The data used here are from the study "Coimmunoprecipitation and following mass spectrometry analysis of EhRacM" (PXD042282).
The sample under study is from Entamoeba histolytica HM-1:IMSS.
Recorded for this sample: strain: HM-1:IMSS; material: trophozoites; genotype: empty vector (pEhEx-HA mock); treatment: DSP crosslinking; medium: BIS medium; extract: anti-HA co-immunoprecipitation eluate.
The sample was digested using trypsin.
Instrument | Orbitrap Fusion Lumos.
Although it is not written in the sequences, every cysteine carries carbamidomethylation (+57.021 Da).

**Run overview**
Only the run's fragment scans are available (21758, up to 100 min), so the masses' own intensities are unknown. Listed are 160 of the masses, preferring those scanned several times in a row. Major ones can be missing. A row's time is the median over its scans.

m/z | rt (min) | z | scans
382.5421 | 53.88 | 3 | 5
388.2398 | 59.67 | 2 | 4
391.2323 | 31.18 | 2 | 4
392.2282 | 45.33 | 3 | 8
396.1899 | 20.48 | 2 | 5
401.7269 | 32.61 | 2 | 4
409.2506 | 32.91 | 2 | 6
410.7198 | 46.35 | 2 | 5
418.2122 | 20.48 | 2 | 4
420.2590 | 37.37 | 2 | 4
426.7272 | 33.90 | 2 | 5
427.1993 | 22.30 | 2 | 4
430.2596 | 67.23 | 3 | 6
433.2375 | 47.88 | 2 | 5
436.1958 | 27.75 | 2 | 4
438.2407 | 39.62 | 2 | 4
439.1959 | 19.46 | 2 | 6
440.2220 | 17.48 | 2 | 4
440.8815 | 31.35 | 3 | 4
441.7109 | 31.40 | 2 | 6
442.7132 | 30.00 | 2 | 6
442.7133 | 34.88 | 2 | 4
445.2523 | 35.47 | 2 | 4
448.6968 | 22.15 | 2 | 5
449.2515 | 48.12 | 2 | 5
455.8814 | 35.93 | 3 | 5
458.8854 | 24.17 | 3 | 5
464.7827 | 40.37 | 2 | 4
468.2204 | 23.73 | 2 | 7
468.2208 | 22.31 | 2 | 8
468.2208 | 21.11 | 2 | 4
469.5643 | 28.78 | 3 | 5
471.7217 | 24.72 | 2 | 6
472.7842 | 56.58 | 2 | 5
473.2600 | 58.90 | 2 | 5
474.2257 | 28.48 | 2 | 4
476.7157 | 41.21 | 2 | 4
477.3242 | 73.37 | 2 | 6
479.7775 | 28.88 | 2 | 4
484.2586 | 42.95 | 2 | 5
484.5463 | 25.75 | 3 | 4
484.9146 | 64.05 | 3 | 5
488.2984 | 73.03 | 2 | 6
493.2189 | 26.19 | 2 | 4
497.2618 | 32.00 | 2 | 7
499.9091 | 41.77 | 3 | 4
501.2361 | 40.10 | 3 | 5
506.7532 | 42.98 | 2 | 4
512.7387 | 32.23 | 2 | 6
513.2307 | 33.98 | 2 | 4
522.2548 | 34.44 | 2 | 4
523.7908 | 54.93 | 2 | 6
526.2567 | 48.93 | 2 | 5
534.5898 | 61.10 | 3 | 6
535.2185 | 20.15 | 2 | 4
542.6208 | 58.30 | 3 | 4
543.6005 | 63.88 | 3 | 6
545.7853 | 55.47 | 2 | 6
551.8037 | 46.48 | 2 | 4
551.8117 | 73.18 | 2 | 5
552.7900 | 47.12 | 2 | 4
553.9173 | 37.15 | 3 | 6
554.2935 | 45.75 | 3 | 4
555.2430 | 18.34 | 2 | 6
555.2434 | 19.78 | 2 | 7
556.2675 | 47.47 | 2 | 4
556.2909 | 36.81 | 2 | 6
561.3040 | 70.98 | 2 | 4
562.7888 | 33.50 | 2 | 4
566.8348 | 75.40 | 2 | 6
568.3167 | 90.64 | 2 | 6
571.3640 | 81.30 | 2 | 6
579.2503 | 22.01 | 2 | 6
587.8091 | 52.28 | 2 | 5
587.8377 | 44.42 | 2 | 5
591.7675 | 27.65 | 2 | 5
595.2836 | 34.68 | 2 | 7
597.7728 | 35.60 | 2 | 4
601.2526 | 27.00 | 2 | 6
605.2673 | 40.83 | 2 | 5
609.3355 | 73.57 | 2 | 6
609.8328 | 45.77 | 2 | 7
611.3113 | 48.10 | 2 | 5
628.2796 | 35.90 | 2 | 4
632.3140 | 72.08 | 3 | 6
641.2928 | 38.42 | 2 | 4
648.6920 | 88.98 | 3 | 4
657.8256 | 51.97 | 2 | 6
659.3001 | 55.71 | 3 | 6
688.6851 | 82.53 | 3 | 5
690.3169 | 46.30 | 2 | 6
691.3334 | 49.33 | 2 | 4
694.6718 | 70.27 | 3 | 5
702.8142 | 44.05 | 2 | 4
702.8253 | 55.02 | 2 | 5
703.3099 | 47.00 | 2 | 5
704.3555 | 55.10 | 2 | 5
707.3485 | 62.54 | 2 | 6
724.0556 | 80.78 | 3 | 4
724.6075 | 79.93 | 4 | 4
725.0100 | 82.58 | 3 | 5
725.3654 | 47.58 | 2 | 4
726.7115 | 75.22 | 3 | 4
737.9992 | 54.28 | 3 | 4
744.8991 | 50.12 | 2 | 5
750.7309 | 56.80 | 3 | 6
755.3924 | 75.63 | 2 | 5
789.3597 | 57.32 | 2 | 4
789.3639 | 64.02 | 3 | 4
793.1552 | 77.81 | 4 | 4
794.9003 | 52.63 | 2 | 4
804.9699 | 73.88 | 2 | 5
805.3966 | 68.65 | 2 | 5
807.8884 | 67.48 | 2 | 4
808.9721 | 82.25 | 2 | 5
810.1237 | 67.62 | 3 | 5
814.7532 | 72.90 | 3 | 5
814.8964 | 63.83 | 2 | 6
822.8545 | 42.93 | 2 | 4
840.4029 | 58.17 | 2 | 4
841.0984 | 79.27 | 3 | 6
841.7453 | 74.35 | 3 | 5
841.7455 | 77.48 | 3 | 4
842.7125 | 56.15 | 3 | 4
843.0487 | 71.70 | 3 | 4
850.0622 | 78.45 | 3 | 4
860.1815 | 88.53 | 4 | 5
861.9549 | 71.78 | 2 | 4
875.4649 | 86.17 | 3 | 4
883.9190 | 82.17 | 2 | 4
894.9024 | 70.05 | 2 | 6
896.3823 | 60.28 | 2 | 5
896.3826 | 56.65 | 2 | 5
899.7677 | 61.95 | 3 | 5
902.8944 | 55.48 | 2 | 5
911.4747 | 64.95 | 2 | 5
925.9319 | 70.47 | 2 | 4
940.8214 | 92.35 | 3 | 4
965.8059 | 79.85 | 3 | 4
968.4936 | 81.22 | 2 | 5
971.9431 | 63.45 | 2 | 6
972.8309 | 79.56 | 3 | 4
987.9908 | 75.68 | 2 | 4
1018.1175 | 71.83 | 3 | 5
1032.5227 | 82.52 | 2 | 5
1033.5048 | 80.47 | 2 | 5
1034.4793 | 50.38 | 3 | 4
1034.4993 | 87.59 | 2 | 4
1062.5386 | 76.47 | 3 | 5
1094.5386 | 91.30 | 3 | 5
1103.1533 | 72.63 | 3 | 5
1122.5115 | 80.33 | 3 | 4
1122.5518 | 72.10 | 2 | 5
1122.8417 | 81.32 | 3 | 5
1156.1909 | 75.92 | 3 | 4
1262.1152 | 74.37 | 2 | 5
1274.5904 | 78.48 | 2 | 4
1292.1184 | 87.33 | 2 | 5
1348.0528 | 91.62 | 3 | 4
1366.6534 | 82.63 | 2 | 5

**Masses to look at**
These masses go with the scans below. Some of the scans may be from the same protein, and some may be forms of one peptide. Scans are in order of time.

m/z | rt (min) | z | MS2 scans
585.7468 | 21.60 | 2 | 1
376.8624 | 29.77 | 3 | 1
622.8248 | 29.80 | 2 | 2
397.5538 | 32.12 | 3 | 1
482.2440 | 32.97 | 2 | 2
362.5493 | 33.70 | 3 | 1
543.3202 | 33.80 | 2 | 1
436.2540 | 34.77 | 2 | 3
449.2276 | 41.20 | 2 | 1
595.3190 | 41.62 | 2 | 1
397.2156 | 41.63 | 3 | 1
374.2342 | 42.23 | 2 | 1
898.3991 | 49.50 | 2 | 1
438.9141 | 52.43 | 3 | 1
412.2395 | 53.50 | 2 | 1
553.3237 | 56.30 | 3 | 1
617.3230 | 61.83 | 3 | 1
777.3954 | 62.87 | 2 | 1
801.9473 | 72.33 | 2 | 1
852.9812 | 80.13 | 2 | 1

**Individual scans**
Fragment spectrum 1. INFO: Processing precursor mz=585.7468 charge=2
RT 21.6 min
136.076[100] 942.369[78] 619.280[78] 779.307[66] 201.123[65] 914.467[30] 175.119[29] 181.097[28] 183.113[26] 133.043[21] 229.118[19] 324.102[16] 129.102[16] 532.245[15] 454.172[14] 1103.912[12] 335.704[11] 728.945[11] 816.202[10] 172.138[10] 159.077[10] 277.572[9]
Sequence: EVYCSQNDR
Probability correct: 0.99
Alternatives: none found
Source protein: Iron-sulfur flavoprotein, putative (EHI_025710, C4MAX9)
Fragment matches:
175.119,y1
532.245,y4
619.280,y5
779.307,y6
942.369,y7
229.118,b2
201.123,a2
324.102,int(YC)
133.043,imm. C(cam)
136.076,imm. Y

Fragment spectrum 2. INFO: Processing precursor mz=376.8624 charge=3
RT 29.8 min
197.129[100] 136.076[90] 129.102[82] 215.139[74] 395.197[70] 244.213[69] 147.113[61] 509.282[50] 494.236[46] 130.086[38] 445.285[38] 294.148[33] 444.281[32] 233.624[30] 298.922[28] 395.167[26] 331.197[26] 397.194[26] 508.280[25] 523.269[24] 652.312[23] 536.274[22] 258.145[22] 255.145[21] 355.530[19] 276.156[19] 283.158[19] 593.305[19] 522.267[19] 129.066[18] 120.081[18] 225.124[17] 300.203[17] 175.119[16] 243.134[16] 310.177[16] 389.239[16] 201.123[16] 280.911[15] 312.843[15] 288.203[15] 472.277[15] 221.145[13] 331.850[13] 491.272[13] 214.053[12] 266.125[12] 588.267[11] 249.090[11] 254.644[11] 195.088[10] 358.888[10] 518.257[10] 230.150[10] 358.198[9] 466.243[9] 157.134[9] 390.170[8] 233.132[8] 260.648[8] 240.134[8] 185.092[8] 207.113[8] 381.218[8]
Sequence: AGHEVVM(+15.99)IEK
Probability correct: 0.99
Alternatives: none found
Source protein: D-3-phosphoglycerate dehydrogenase, putative (EHI_060860, A0A8U0WPL1)
Fragment matches:
147.113,y1
276.156,y2
389.239,y3
536.274,y4
129.066,b2
266.125,b3
395.167,b4
494.236,b5
593.305,b6
129.102,y1-H2O
130.086,y1-NH3
258.145,y2-H2O
472.277,y4-CH4SO
466.243,a5
355.530,precursor-CH4SO^3

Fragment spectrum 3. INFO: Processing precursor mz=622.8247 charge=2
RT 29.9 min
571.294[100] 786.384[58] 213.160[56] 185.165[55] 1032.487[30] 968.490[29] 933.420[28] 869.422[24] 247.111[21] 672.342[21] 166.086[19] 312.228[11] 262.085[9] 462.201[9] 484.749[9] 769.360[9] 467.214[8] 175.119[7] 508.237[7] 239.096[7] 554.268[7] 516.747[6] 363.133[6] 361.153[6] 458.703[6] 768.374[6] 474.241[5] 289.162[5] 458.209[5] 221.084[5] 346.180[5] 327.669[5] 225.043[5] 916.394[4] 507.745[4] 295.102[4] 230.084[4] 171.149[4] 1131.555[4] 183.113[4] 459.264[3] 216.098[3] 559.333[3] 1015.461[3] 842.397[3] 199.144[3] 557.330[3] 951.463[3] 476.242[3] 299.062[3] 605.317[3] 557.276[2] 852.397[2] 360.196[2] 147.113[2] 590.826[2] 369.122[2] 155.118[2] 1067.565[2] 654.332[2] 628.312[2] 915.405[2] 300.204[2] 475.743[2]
Sequence: IVVM(+15.99)NTPGQNR
Probability correct: 0.99
Alternatives: none found
Source protein: D-3-phosphoglycerate dehydrogenase, putative (EHI_060860, A0A8U0WPL1)
Fragment matches:
175.119,y1
289.162,y2
474.241,y4
571.294,y5
672.342,y6
786.384,y7
933.420,y8
467.214,y8^2
1032.487,y9
516.747,y9^2
1131.555,y10
213.160,b2
312.228,b3
459.264,b4
554.268,y5-NH3
654.332,y6-H2O
327.669,y6-H2O^2
768.374,y7-H2O
769.360,y7-NH3
869.422,y8-CH4SO
915.405,y8-H2O
916.394,y8-NH3
458.209,y8-H2O^2
458.703,y8-NH3^2
968.490,y9-CH4SO
1015.461,y9-NH3
484.749,y9-CH4SO^2
507.745,y9-H2O^2
508.237,y9-NH3^2
1067.565,y10-CH4SO
557.276,y10-H2O^2
185.165,a2
590.826,precursor-CH4SO^2
171.149,int(VV-CO)
199.144,int(VV)
216.098,int(NT)
247.111,int(VM(+15.99))
262.085,int(M(+15.99)N)
346.180,int(VVM(+15.99))
361.153,int(VM(+15.99)N)
363.133,int(M(+15.99)NT)
462.201,int(VM(+15.99)NT)

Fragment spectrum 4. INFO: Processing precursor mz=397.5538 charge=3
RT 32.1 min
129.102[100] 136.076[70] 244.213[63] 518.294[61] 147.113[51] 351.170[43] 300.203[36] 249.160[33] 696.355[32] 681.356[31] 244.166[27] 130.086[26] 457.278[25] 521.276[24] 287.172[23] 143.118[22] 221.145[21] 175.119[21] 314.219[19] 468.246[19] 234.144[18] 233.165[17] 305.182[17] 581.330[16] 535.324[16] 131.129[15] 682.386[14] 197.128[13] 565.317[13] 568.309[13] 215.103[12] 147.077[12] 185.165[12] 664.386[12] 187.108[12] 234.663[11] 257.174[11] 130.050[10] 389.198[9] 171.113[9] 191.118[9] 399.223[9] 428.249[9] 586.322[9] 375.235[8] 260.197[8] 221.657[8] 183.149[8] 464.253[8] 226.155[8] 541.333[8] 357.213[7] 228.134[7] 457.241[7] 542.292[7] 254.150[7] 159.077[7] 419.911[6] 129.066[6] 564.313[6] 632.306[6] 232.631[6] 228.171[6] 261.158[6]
Sequence: VKEIAEGIGM(+15.99)K
Probability correct: 0.99
Alternatives: none found
Source protein: D-3-phosphoglycerate dehydrogenase, putative (EHI_060860, A0A8U0WPL1)
Fragment matches:
147.113,y1
351.170,y3
464.253,y4
232.631,y4^2
521.276,y5
228.171,b2
357.213,b3
541.333,b5
129.102,y1-H2O
130.086,y1-NH3
287.172,y3-CH4SO
457.278,y5-CH4SO
586.322,y6-CH4SO
632.306,y6-H2O
Probably mixed in: VDIYASK/2 at m/z 398.22, with b2 215.103, y2 234.144, y3 305.182, y4 468.246, y5 581.330, y6 696.355

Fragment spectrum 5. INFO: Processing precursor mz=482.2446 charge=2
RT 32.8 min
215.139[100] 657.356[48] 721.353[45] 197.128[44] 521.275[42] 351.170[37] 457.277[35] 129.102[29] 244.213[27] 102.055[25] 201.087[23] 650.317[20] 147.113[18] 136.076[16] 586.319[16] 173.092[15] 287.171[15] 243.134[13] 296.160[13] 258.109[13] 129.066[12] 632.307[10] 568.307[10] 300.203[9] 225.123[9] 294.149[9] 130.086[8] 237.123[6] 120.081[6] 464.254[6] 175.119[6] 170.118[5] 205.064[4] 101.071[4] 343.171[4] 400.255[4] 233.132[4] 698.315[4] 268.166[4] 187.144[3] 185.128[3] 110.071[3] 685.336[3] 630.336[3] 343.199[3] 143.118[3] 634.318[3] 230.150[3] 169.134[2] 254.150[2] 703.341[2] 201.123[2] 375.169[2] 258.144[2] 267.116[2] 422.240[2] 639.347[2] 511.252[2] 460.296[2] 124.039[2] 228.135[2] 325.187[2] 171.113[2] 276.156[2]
Compared with scan 4, this peptide measures about 227.16 Da lighter. Shared peaks include scan 4's y1, y3, y4 and y5.
Sequence: EIAEGIGM(+15.99)K
Probability correct: 0.99
Alternatives: none found
Source protein: D-3-phosphoglycerate dehydrogenase, putative (EHI_060860, A0A8U0WPL1)
Fragment matches:
147.113,y1
294.149,y2
351.170,y3
464.254,y4
521.275,y5
650.317,y6
721.353,y7
243.134,b2
129.102,y1-H2O
130.086,y1-NH3
230.150,y2-CH4SO
287.171,y3-CH4SO
400.255,y4-CH4SO
457.277,y5-CH4SO
586.319,y6-CH4SO
632.307,y6-H2O
657.356,y7-CH4SO
703.341,y7-H2O
225.123,b2-H2O
296.160,b3-H2O
102.055,a1
215.139,a2
143.118,int(GI-CO)
171.113,int(GI)
173.092,int(AE-CO)
185.128,int(IA)
201.087,int(AE)
205.064,int(GM(+15.99))
228.135,int(GIG)
258.109,int(AEG)
375.169,int(GIGM(+15.99))

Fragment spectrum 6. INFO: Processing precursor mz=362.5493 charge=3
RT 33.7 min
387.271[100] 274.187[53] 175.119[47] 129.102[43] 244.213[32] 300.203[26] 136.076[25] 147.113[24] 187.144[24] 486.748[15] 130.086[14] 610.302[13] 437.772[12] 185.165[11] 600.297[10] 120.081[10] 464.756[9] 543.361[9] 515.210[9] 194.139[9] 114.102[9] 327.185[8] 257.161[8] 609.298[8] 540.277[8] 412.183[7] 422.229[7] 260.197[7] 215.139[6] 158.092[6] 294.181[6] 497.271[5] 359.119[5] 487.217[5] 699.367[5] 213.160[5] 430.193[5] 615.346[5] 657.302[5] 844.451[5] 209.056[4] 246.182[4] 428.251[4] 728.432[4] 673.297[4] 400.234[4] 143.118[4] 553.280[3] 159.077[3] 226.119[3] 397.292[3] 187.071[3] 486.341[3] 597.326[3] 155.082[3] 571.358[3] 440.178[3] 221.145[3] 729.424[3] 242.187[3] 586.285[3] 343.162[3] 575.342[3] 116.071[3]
Sequence: IKDADGVIVR
Probability correct: 0.98
Alternatives: none found
Source protein: D-3-phosphoglycerate dehydrogenase, putative (EHI_060860, A0A8U0WPL1)
Fragment matches:
175.119,y1
274.187,y2
387.271,y3
194.139,y3^2
486.341,y4
543.361,y5
729.424,y7
844.451,y8
242.187,b2
428.251,b4
600.297,b6
699.367,b7
158.092,y1-NH3
257.161,y2-NH3
343.162,int(ADGV)
359.119,int(DADG)
430.193,int(KDAD)

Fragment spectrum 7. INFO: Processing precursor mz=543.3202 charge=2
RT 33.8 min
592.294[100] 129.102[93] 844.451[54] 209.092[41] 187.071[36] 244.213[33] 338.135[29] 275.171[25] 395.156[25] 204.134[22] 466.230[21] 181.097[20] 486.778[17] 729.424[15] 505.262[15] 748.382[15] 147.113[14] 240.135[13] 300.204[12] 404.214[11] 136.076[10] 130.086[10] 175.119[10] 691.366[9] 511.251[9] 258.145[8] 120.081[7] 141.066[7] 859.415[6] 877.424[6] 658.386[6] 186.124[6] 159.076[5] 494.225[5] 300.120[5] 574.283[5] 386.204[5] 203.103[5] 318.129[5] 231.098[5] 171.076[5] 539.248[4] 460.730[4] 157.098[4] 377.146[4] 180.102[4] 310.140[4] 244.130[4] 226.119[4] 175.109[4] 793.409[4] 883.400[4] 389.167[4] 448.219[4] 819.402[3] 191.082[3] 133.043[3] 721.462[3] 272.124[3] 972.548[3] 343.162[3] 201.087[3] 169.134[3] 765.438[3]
Same neutral mass as scan 6, in a different charge state and at about the same time. Shared peaks include scan 6's y1, y7 and y8.
Sequence: IKDADGVIVR
Probability correct: 0.90
Alternatives: none found
Source protein: D-3-phosphoglycerate dehydrogenase, putative (EHI_060860, A0A8U0WPL1)
Fragment matches:
175.119,y1
658.386,y6
729.424,y7
844.451,y8
972.548,y9
486.778,y9^2

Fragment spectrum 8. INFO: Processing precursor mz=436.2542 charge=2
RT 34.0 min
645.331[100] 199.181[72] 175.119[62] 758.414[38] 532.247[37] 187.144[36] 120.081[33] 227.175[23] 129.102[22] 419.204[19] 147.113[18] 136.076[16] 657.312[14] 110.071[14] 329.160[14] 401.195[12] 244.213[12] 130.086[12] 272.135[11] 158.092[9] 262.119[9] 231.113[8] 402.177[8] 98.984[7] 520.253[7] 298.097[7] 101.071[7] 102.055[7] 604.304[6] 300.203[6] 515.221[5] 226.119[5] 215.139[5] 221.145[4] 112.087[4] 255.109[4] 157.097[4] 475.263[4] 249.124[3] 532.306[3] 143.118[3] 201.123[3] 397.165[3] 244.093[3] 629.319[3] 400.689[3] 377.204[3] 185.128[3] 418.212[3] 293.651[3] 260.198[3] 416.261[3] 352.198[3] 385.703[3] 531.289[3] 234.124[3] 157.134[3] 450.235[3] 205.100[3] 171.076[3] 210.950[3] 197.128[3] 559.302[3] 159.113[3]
Sequence: ILINNER
Probability correct: 0.99
Alternatives: none found
Source protein: TPR1-like CTLH-containing domain-containing protein (EHI_138520, C4M3J4)
Fragment matches:
175.119,y1
532.247,y4
645.331,y5
758.414,y6
227.175,b2
158.092,y1-NH3
515.221,y4-NH3
199.181,a2
244.093,int(NE)
102.055,imm. E
112.087,imm. R-NH3

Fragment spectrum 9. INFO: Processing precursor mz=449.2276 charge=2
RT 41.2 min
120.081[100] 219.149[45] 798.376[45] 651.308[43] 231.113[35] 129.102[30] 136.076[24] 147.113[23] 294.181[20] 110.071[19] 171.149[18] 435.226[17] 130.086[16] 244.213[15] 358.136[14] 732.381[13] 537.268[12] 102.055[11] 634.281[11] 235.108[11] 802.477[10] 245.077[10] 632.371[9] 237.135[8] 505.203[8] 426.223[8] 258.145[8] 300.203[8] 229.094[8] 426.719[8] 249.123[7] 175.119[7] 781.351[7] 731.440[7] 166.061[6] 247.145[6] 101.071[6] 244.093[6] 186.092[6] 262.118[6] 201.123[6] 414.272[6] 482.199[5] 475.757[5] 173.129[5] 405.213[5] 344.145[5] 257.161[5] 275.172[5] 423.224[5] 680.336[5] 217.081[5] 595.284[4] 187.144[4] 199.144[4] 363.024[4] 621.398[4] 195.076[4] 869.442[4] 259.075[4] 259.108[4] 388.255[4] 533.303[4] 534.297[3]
Sequence: VFNNEFK
Probability correct: 0.99
Alternatives: none found
Source protein: D-3-phosphoglycerate dehydrogenase, putative (EHI_060860, A0A8U0WPL1)
Fragment matches:
147.113,y1
294.181,y2
423.224,y3
537.268,y4
651.308,y5
798.376,y6
247.145,b2
129.102,y1-H2O
130.086,y1-NH3
405.213,y3-H2O
634.281,y5-NH3
781.351,y6-NH3
219.149,a2
229.094,int(NN)
244.093,int(NE)
262.118,int(FN)
358.136,int(NNE)
505.203,int(FNNE)
102.055,imm. E
120.081,imm. F
Probably mixed in: VVDEVAVVETKR/3 at m/z 448.59, with y1 175.119, b2 199.144, y4 533.303, y5 632.371, y6 731.440, y7 802.477

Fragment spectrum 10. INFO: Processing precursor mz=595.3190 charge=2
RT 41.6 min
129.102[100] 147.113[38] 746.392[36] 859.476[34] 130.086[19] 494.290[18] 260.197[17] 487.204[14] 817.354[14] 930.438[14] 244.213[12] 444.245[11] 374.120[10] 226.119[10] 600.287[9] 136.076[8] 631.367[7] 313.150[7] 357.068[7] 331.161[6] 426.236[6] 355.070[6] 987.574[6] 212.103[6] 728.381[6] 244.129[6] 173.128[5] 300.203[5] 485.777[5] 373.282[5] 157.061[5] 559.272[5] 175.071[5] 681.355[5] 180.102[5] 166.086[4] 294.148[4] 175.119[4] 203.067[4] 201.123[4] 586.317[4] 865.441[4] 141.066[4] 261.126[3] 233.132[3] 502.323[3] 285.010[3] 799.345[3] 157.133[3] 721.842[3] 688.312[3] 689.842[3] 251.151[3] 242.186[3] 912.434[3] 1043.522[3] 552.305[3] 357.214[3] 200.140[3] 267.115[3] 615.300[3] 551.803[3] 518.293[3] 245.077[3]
Sequence: SDKIDEEIIK
Probability correct: 0.99
Alternatives: none found
Source protein: D-3-phosphoglycerate dehydrogenase, putative (EHI_060860, A0A8U0WPL1)
Fragment matches:
147.113,y1
260.197,y2
373.282,y3
502.323,y4
631.367,y5
746.392,y6
859.476,y7
987.574,y8
494.290,y8^2
551.803,y9^2
203.067,b2
331.161,b3
444.245,b4
559.272,b5
688.312,b6
817.354,b7
930.438,b8
1043.522,b9
129.102,y1-H2O
130.086,y1-NH3
242.186,y2-H2O
728.381,y6-H2O
485.777,y8-NH3^2
313.150,b3-H2O
426.236,b4-H2O
799.345,b7-H2O
912.434,b8-H2O
175.071,a2
586.317,precursor-H2O^2
244.129,int(DK)
245.077,int(DE)
357.214,int(DKI)
374.120,int(DEE)
487.204,int(IDEE)
552.305,y9^2 13C

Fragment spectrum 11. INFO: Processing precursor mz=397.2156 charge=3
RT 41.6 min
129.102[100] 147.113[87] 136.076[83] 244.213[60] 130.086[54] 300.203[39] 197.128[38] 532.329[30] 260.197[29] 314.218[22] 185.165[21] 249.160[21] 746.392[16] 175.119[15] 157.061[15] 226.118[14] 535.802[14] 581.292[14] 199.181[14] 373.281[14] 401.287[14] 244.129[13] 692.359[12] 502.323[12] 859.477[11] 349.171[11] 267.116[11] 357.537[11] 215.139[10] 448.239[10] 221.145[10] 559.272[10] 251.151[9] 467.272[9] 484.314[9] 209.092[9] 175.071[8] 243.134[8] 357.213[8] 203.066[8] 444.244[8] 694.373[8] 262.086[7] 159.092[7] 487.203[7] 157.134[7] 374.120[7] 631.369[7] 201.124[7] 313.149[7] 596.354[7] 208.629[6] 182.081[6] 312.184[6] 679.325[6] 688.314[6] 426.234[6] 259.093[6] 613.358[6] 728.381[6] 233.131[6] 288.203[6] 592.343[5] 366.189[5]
The same neutral mass as scan 10, in a different charge state and at about the same time. The peaks in common include that scan's b6, y1, y2, y3, y4, y5, y6 and y7.
Sequence: SDKIDEEIIK
Probability correct: 0.99
Alternatives: none found
Source protein: D-3-phosphoglycerate dehydrogenase, putative (EHI_060860, A0A8U0WPL1)
Fragment matches:
147.113,y1
260.197,y2
373.281,y3
502.323,y4
631.369,y5
746.392,y6
859.477,y7
203.066,b2
444.244,b4
559.272,b5
688.314,b6
129.102,y1-H2O
130.086,y1-NH3
484.314,y4-H2O
613.358,y5-H2O
728.381,y6-H2O
313.149,b3-H2O
426.234,b4-H2O
175.071,a2
357.213,int(DKI)
374.120,int(DEE)
487.203,int(IDEE)

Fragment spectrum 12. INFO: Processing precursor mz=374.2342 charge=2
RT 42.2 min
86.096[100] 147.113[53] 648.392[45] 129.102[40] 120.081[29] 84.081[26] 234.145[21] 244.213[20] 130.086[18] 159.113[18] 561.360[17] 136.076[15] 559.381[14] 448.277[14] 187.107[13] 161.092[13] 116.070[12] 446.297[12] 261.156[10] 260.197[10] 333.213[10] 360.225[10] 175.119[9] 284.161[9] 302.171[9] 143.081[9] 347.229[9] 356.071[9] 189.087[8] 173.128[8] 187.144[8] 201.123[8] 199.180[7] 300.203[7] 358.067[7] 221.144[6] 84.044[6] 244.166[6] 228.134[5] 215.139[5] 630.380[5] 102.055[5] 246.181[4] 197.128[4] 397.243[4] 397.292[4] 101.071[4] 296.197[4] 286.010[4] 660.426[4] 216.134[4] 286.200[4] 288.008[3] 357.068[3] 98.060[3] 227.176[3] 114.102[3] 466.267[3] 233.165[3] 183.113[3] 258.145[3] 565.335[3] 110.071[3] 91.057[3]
Sequence: STLLSVK
Probability correct: 0.95
Alternatives: none found
Source protein: TPR1-like CTLH-containing domain-containing protein (EHI_138520, C4M3J4)
Fragment matches:
147.113,y1
246.181,y2
333.213,y3
446.297,y4
559.381,y5
660.426,y6
189.087,b2
302.171,b3
129.102,y1-H2O
130.086,y1-NH3
215.139,y4-NH3^2
284.161,b3-H2O
397.243,b4-H2O
161.092,a2
84.081,imm. K-NH3
86.096,imm. L/I
Probably mixed in: VSLTLSK/2 at m/z 374.23, with b2 187.107, y2 234.145, y3 347.229, y4 448.277, y5 561.360, y6 648.392

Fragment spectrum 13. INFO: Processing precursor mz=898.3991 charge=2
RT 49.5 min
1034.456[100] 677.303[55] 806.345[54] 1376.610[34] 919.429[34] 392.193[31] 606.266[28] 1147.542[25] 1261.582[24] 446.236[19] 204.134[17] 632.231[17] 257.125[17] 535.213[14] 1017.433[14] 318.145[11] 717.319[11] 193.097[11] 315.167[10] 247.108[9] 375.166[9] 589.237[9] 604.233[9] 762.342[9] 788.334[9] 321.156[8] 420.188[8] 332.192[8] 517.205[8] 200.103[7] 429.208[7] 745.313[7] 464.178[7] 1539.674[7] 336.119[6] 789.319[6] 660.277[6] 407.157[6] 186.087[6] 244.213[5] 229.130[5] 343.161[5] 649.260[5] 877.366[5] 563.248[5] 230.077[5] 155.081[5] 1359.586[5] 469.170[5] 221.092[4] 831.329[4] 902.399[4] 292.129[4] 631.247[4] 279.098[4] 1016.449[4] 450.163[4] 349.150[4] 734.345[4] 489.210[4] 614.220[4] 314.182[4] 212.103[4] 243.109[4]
Sequence: AGAGYDNIDIEACNQGK
Probability correct: 0.99
Alternatives: none found
Source protein: D-3-phosphoglycerate dehydrogenase, putative (EHI_060860, A0A8U0WPL1)
Fragment matches:
204.134,y2
332.192,y3
446.236,y4
606.266,y5
677.303,y6
806.345,y7
919.429,y8
1034.456,y9
1147.542,y10
1261.582,y11
1376.610,y12
1539.674,y13
200.103,b3
257.125,b4
420.188,b5
535.213,b6
649.260,b7
762.342,b8
877.366,b9
314.182,y3-H2O
315.167,y3-NH3
429.208,y4-NH3
589.237,y5-NH3
660.277,y6-NH3
788.334,y7-H2O
789.319,y7-NH3
902.399,y8-NH3
1016.449,y9-H2O
1017.433,y9-NH3
1359.586,y12-NH3
517.205,b6-H2O
631.247,b7-H2O
632.231,b7-NH3
745.313,b8-NH3
229.130,a4
392.193,a5
734.345,a8
186.087,int(QG)
193.097,int(GY-CO)
221.092,int(GY)
230.077,int(DN)
243.109,int(NQ)
279.098,int(YD)
292.129,int(AGY)
336.119,int(GYD)
343.161,int(DNI)
349.150,int(GAGY)
407.157,int(AGYD)
450.163,int(GYDN)

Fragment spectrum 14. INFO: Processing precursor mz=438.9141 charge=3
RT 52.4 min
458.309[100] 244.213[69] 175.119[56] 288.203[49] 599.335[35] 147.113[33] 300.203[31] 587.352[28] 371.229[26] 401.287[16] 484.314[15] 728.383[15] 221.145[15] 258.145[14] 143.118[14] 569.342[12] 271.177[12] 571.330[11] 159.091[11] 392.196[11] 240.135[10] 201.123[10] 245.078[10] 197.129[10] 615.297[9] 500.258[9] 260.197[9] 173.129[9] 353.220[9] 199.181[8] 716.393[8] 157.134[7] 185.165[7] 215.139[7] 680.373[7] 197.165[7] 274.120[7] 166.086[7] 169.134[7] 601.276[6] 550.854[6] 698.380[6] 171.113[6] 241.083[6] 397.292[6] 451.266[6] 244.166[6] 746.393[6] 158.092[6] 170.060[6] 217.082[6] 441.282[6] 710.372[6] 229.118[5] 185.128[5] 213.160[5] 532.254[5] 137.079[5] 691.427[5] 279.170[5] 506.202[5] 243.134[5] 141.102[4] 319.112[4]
Sequence: KEIIDEEGLIR
Probability correct: 0.99
Alternatives: none found
Source protein: D-3-phosphoglycerate dehydrogenase, putative (EHI_060860, A0A8U0WPL1)
Fragment matches:
175.119,y1
288.203,y2
401.287,y3
458.309,y4
587.352,y5
716.393,y6
258.145,b2
371.229,b3
484.314,b4
599.335,b5
728.383,b6
158.092,y1-NH3
271.177,y2-NH3
441.282,y4-NH3
221.145,y4-NH3^2
569.342,y5-H2O
698.380,y6-H2O
240.135,b2-H2O
353.220,b3-H2O
710.372,b6-H2O
143.118,int(GL-CO)
171.113,int(GL)
201.123,int(ID-CO)
215.139,int(EI-CO)
217.082,int(DE-CO)
229.118,int(ID)
243.134,int(EI)
245.078,int(DE)

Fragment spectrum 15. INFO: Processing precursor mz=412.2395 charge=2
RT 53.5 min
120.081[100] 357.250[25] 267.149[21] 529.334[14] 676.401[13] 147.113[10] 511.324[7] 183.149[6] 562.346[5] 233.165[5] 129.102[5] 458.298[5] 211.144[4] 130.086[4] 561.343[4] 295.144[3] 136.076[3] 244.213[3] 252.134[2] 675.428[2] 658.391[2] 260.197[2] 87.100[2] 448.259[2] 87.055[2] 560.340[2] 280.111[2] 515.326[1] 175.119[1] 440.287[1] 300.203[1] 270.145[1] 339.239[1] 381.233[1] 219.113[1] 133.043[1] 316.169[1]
Sequence: FFATPIK
Probability correct: 0.99
Alternatives: none found
Source protein: D-3-phosphoglycerate dehydrogenase, putative (EHI_060860, A0A8U0WPL1)
Fragment matches:
147.113,y1
260.197,y2
357.250,y3
458.298,y4
529.334,y5
676.401,y6
295.144,b2
129.102,y1-H2O
130.086,y1-NH3
339.239,y3-H2O
440.287,y4-H2O
511.324,y5-H2O
658.391,y6-H2O
267.149,a2
183.149,int(PI-CO)
211.144,int(PI)
219.113,int(FA)
252.134,int(ATP-H2O)
270.145,int(ATP)
120.081,imm. F

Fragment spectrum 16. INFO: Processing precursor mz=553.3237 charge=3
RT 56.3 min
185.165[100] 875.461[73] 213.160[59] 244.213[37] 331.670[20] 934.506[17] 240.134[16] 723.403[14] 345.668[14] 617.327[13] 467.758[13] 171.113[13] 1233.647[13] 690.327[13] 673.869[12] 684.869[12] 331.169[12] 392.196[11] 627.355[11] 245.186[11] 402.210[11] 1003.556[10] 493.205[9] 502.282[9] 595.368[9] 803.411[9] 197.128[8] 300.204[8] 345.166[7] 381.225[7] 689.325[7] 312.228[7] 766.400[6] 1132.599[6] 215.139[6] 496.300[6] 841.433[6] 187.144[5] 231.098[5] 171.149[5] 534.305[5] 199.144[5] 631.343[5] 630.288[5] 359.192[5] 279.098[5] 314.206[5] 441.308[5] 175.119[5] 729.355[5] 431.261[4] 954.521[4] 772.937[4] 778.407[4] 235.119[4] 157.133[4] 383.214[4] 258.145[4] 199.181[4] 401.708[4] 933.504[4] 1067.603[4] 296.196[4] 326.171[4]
Sequence: IVVITEKPFAENAVK
Probability correct: 0.99
Alternatives: none found
Source protein: D-3-phosphoglycerate dehydrogenase, putative (EHI_060860, A0A8U0WPL1)
Fragment matches:
431.261,y4
631.343,y6
778.407,y7
875.461,y8
1003.556,y9
502.282,y9^2
1132.599,y10
1233.647,y11
617.327,y11^2
673.869,y12^2
723.403,y13^2
772.937,y14^2
213.160,b2
312.228,b3
185.165,a2
171.113,int(AV)
171.149,int(VV-CO)
187.144,int(IT-CO)
197.128,int(IT-H2O)
199.144,int(VV)
215.139,int(IT)
231.098,int(TE)
240.134,int(EK-H2O)
258.145,int(EK)
296.196,int(VIT-H2O)
314.206,int(VIT)
359.192,int(TEK)
630.288,int(PFAENA)

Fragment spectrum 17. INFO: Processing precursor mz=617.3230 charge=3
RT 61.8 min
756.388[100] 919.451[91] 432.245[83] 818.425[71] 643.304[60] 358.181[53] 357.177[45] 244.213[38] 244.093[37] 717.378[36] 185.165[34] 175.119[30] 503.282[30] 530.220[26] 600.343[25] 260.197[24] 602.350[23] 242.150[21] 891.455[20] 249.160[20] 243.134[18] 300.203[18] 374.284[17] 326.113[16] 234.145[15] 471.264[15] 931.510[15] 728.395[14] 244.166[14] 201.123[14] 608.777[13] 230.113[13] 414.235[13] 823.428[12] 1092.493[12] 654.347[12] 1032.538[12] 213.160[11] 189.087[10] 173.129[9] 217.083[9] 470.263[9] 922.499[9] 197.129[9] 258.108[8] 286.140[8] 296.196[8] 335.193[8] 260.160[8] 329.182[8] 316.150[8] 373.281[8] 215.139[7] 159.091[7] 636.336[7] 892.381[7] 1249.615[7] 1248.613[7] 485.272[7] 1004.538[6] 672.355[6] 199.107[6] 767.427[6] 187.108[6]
Sequence: EREDLIYITDVAPTSK
Probability correct: 0.99
Alternatives: none found
Source protein: D-3-phosphoglycerate dehydrogenase, putative (EHI_060860, A0A8U0WPL1)
Fragment matches:
234.145,y2
335.193,y3
432.245,y4
503.282,y5
602.350,y6
717.378,y7
818.425,y8
931.510,y9
530.220,b4
643.304,b5
756.388,b6
919.451,b7
1032.538,b8
1248.613,b10
414.235,y4-H2O
485.272,y5-H2O
728.395,a6
891.455,a7
1004.538,a8
189.087,int(TS)
197.129,int(IT-H2O)
199.107,int(PT)
215.139,int(IT)
217.083,int(TD)
286.140,int(DVA)
316.150,int(TDV)
357.177,int(APTS)
1249.615,b10 13C

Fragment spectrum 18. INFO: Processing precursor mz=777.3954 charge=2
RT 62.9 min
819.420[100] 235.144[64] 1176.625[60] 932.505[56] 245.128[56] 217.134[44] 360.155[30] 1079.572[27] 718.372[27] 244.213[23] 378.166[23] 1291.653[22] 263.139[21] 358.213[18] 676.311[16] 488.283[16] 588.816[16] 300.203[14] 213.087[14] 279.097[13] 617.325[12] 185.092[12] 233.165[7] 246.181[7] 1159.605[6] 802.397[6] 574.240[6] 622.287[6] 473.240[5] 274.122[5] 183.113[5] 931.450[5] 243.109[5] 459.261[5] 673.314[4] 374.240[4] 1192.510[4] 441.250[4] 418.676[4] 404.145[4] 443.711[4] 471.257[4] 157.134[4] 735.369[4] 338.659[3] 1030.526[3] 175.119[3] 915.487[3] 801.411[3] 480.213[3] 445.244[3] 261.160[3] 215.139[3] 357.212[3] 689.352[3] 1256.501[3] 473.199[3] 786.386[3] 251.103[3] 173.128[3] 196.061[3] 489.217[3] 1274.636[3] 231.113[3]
Sequence: VYDPFITTENQVK
Probability correct: 0.99
Alternatives: none found
Source protein: D-3-phosphoglycerate dehydrogenase, putative (EHI_060860, A0A8U0WPL1)
Fragment matches:
246.181,y2
374.240,y3
488.283,y4
617.325,y5
718.372,y6
819.420,y7
932.505,y8
1079.572,y9
1176.625,y10
588.816,y10^2
1291.653,y11
263.139,b2
378.166,b3
622.287,b5
735.369,b6
357.212,y3-NH3
471.257,y4-NH3
801.411,y7-H2O
802.397,y7-NH3
1159.605,y10-NH3
1274.636,y11-NH3
245.128,b2-H2O
360.155,b3-H2O
235.144,a2
185.092,int(DP-CO)
213.087,int(DP)
215.139,int(IT)
233.165,int(FI-CO)
243.109,int(NQ)
251.103,int(YD-CO)
261.160,int(FI)
279.097,int(YD)
358.213,int(PFI)
459.261,int(PFIT)
473.199,int(TENQ)
473.240,int(DPFI)
689.352,int(PFITTE)

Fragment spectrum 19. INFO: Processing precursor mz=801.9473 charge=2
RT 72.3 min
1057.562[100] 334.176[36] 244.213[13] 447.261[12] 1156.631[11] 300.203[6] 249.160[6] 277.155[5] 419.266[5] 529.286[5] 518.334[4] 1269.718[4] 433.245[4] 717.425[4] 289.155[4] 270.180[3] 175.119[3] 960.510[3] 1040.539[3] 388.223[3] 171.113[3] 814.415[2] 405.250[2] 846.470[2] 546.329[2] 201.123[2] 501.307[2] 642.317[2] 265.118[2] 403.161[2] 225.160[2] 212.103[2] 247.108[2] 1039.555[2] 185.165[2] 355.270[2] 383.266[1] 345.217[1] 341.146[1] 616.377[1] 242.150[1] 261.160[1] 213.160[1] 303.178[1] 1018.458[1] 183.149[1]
Sequence: GLYLVPNETSLLQR
Probability correct: 0.99
Alternatives: none found
Source protein: TPR1-like CTLH-containing domain-containing protein (EHI_138520, C4M3J4)
Fragment matches:
175.119,y1
303.178,y2
616.377,y5
717.425,y6
846.470,y7
960.510,y8
1057.562,y9
529.286,y9^2
1156.631,y10
1269.718,y11
171.113,b2
334.176,b3
447.261,b4
546.329,b5
1039.555,y9-H2O
1040.539,y9-NH3
419.266,a4
518.334,a5
185.165,int(LV-CO)
201.123,int(SL)
212.103,int(PN)
213.160,int(LV)
242.150,int(LQ)
249.160,int(LY-CO)
277.155,int(LY)
341.146,int(PNE)

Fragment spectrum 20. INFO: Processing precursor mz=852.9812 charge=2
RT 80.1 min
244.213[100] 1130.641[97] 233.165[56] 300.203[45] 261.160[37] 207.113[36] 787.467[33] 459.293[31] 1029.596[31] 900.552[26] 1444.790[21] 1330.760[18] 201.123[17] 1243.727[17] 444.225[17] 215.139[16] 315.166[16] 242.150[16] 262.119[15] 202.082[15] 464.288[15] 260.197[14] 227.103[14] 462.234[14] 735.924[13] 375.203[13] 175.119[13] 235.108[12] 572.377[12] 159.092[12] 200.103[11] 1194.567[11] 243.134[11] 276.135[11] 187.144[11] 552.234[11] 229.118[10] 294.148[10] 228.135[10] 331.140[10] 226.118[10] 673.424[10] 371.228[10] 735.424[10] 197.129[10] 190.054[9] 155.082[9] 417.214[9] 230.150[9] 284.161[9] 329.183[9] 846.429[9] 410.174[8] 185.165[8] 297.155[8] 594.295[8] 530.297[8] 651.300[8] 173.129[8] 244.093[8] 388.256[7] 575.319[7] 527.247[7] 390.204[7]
Sequence: LFNSLTEINTLAQLK
Probability correct: 0.99
Alternatives: none found
Source protein: TPR1-like CTLH-containing domain-containing protein (EHI_138520, C4M3J4)
Fragment matches:
260.197,y2
388.256,y3
459.293,y4
572.377,y5
673.424,y6
787.467,y7
900.552,y8
1029.596,y9
1130.641,y10
1243.727,y11
1330.760,y12
1444.790,y13
261.160,b2
375.203,b3
462.234,b4
575.319,b5
371.228,y3-NH3
444.225,b4-H2O
233.165,a2
173.129,int(SL-CO)
187.144,int(LT-CO)
197.129,int(LT-H2O)
200.103,int(AQ)
201.123,int(SL)
202.082,int(NS)
215.139,int(LT)
228.135,int(IN)
242.150,int(QL)
243.134,int(EI)
262.119,int(FN)
297.155,int(NSL-H2O)
315.166,int(NSL)
329.183,int(INT)

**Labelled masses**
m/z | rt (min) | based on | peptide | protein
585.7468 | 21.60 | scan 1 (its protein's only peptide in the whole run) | EVYCSQNDR | Iron-sulfur flavoprotein, putative (C4MAX9) (rests on one peptide)
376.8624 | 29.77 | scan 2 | AGHEVVM(+15.99)IEK | D-3-phosphoglycerate dehydrogenase, putative (A0A8U0WPL1)
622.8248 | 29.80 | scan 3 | IVVM(+15.99)NTPGQNR | D-3-phosphoglycerate dehydrogenase, putative (A0A8U0WPL1)
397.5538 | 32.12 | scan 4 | VKEIAEGIGM(+15.99)K | D-3-phosphoglycerate dehydrogenase, putative (A0A8U0WPL1)
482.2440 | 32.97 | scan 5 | EIAEGIGM(+15.99)K | D-3-phosphoglycerate dehydrogenase, putative (A0A8U0WPL1)
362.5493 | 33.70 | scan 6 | IKDADGVIVR | D-3-phosphoglycerate dehydrogenase, putative (A0A8U0WPL1)
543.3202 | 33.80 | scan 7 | IKDADGVIVR | D-3-phosphoglycerate dehydrogenase, putative (A0A8U0WPL1)
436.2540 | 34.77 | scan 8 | ILINNER | TPR1-like CTLH-containing domain-containing protein (C4M3J4)
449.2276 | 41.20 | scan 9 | VFNNEFK | D-3-phosphoglycerate dehydrogenase, putative (A0A8U0WPL1)
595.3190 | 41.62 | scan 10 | SDKIDEEIIK | D-3-phosphoglycerate dehydrogenase, putative (A0A8U0WPL1)
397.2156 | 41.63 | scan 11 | SDKIDEEIIK | D-3-phosphoglycerate dehydrogenase, putative (A0A8U0WPL1)
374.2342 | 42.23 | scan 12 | STLLSVK | TPR1-like CTLH-containing domain-containing protein (C4M3J4)
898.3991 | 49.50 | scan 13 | AGAGYDNIDIEACNQGK | D-3-phosphoglycerate dehydrogenase, putative (A0A8U0WPL1)
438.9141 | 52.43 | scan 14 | KEIIDEEGLIR | D-3-phosphoglycerate dehydrogenase, putative (A0A8U0WPL1)
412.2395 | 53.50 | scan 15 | FFATPIK | D-3-phosphoglycerate dehydrogenase, putative (A0A8U0WPL1)
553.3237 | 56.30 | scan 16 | IVVITEKPFAENAVK | D-3-phosphoglycerate dehydrogenase, putative (A0A8U0WPL1)
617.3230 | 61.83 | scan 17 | EREDLIYITDVAPTSK | D-3-phosphoglycerate dehydrogenase, putative (A0A8U0WPL1)
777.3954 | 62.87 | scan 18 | VYDPFITTENQVK | D-3-phosphoglycerate dehydrogenase, putative (A0A8U0WPL1)
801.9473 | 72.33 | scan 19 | GLYLVPNETSLLQR | TPR1-like CTLH-containing domain-containing protein (C4M3J4)
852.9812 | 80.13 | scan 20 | LFNSLTEINTLAQLK | TPR1-like CTLH-containing domain-containing protein (C4M3J4)

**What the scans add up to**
- Scans 2, 3, 4, 5, 6, 7, 9, 10, 11, 13, 14, 15, 16, 17 and 18: 13 peptides of D-3-phosphoglycerate dehydrogenase, putative (EHI_060860, A0A8U0WPL1). These scans cover residues 3-17, 26-35, 46-65, 76-103, 147-157, 160-172, 218-228, 232-254 and 257-263 of its 299 residues.
- Scans 8, 12, 19 and 20: 4 peptides of TPR1-like CTLH-containing domain-containing protein (EHI_138520, C4M3J4). These scans cover residues 101-115 and 154-181 of its 963 residues.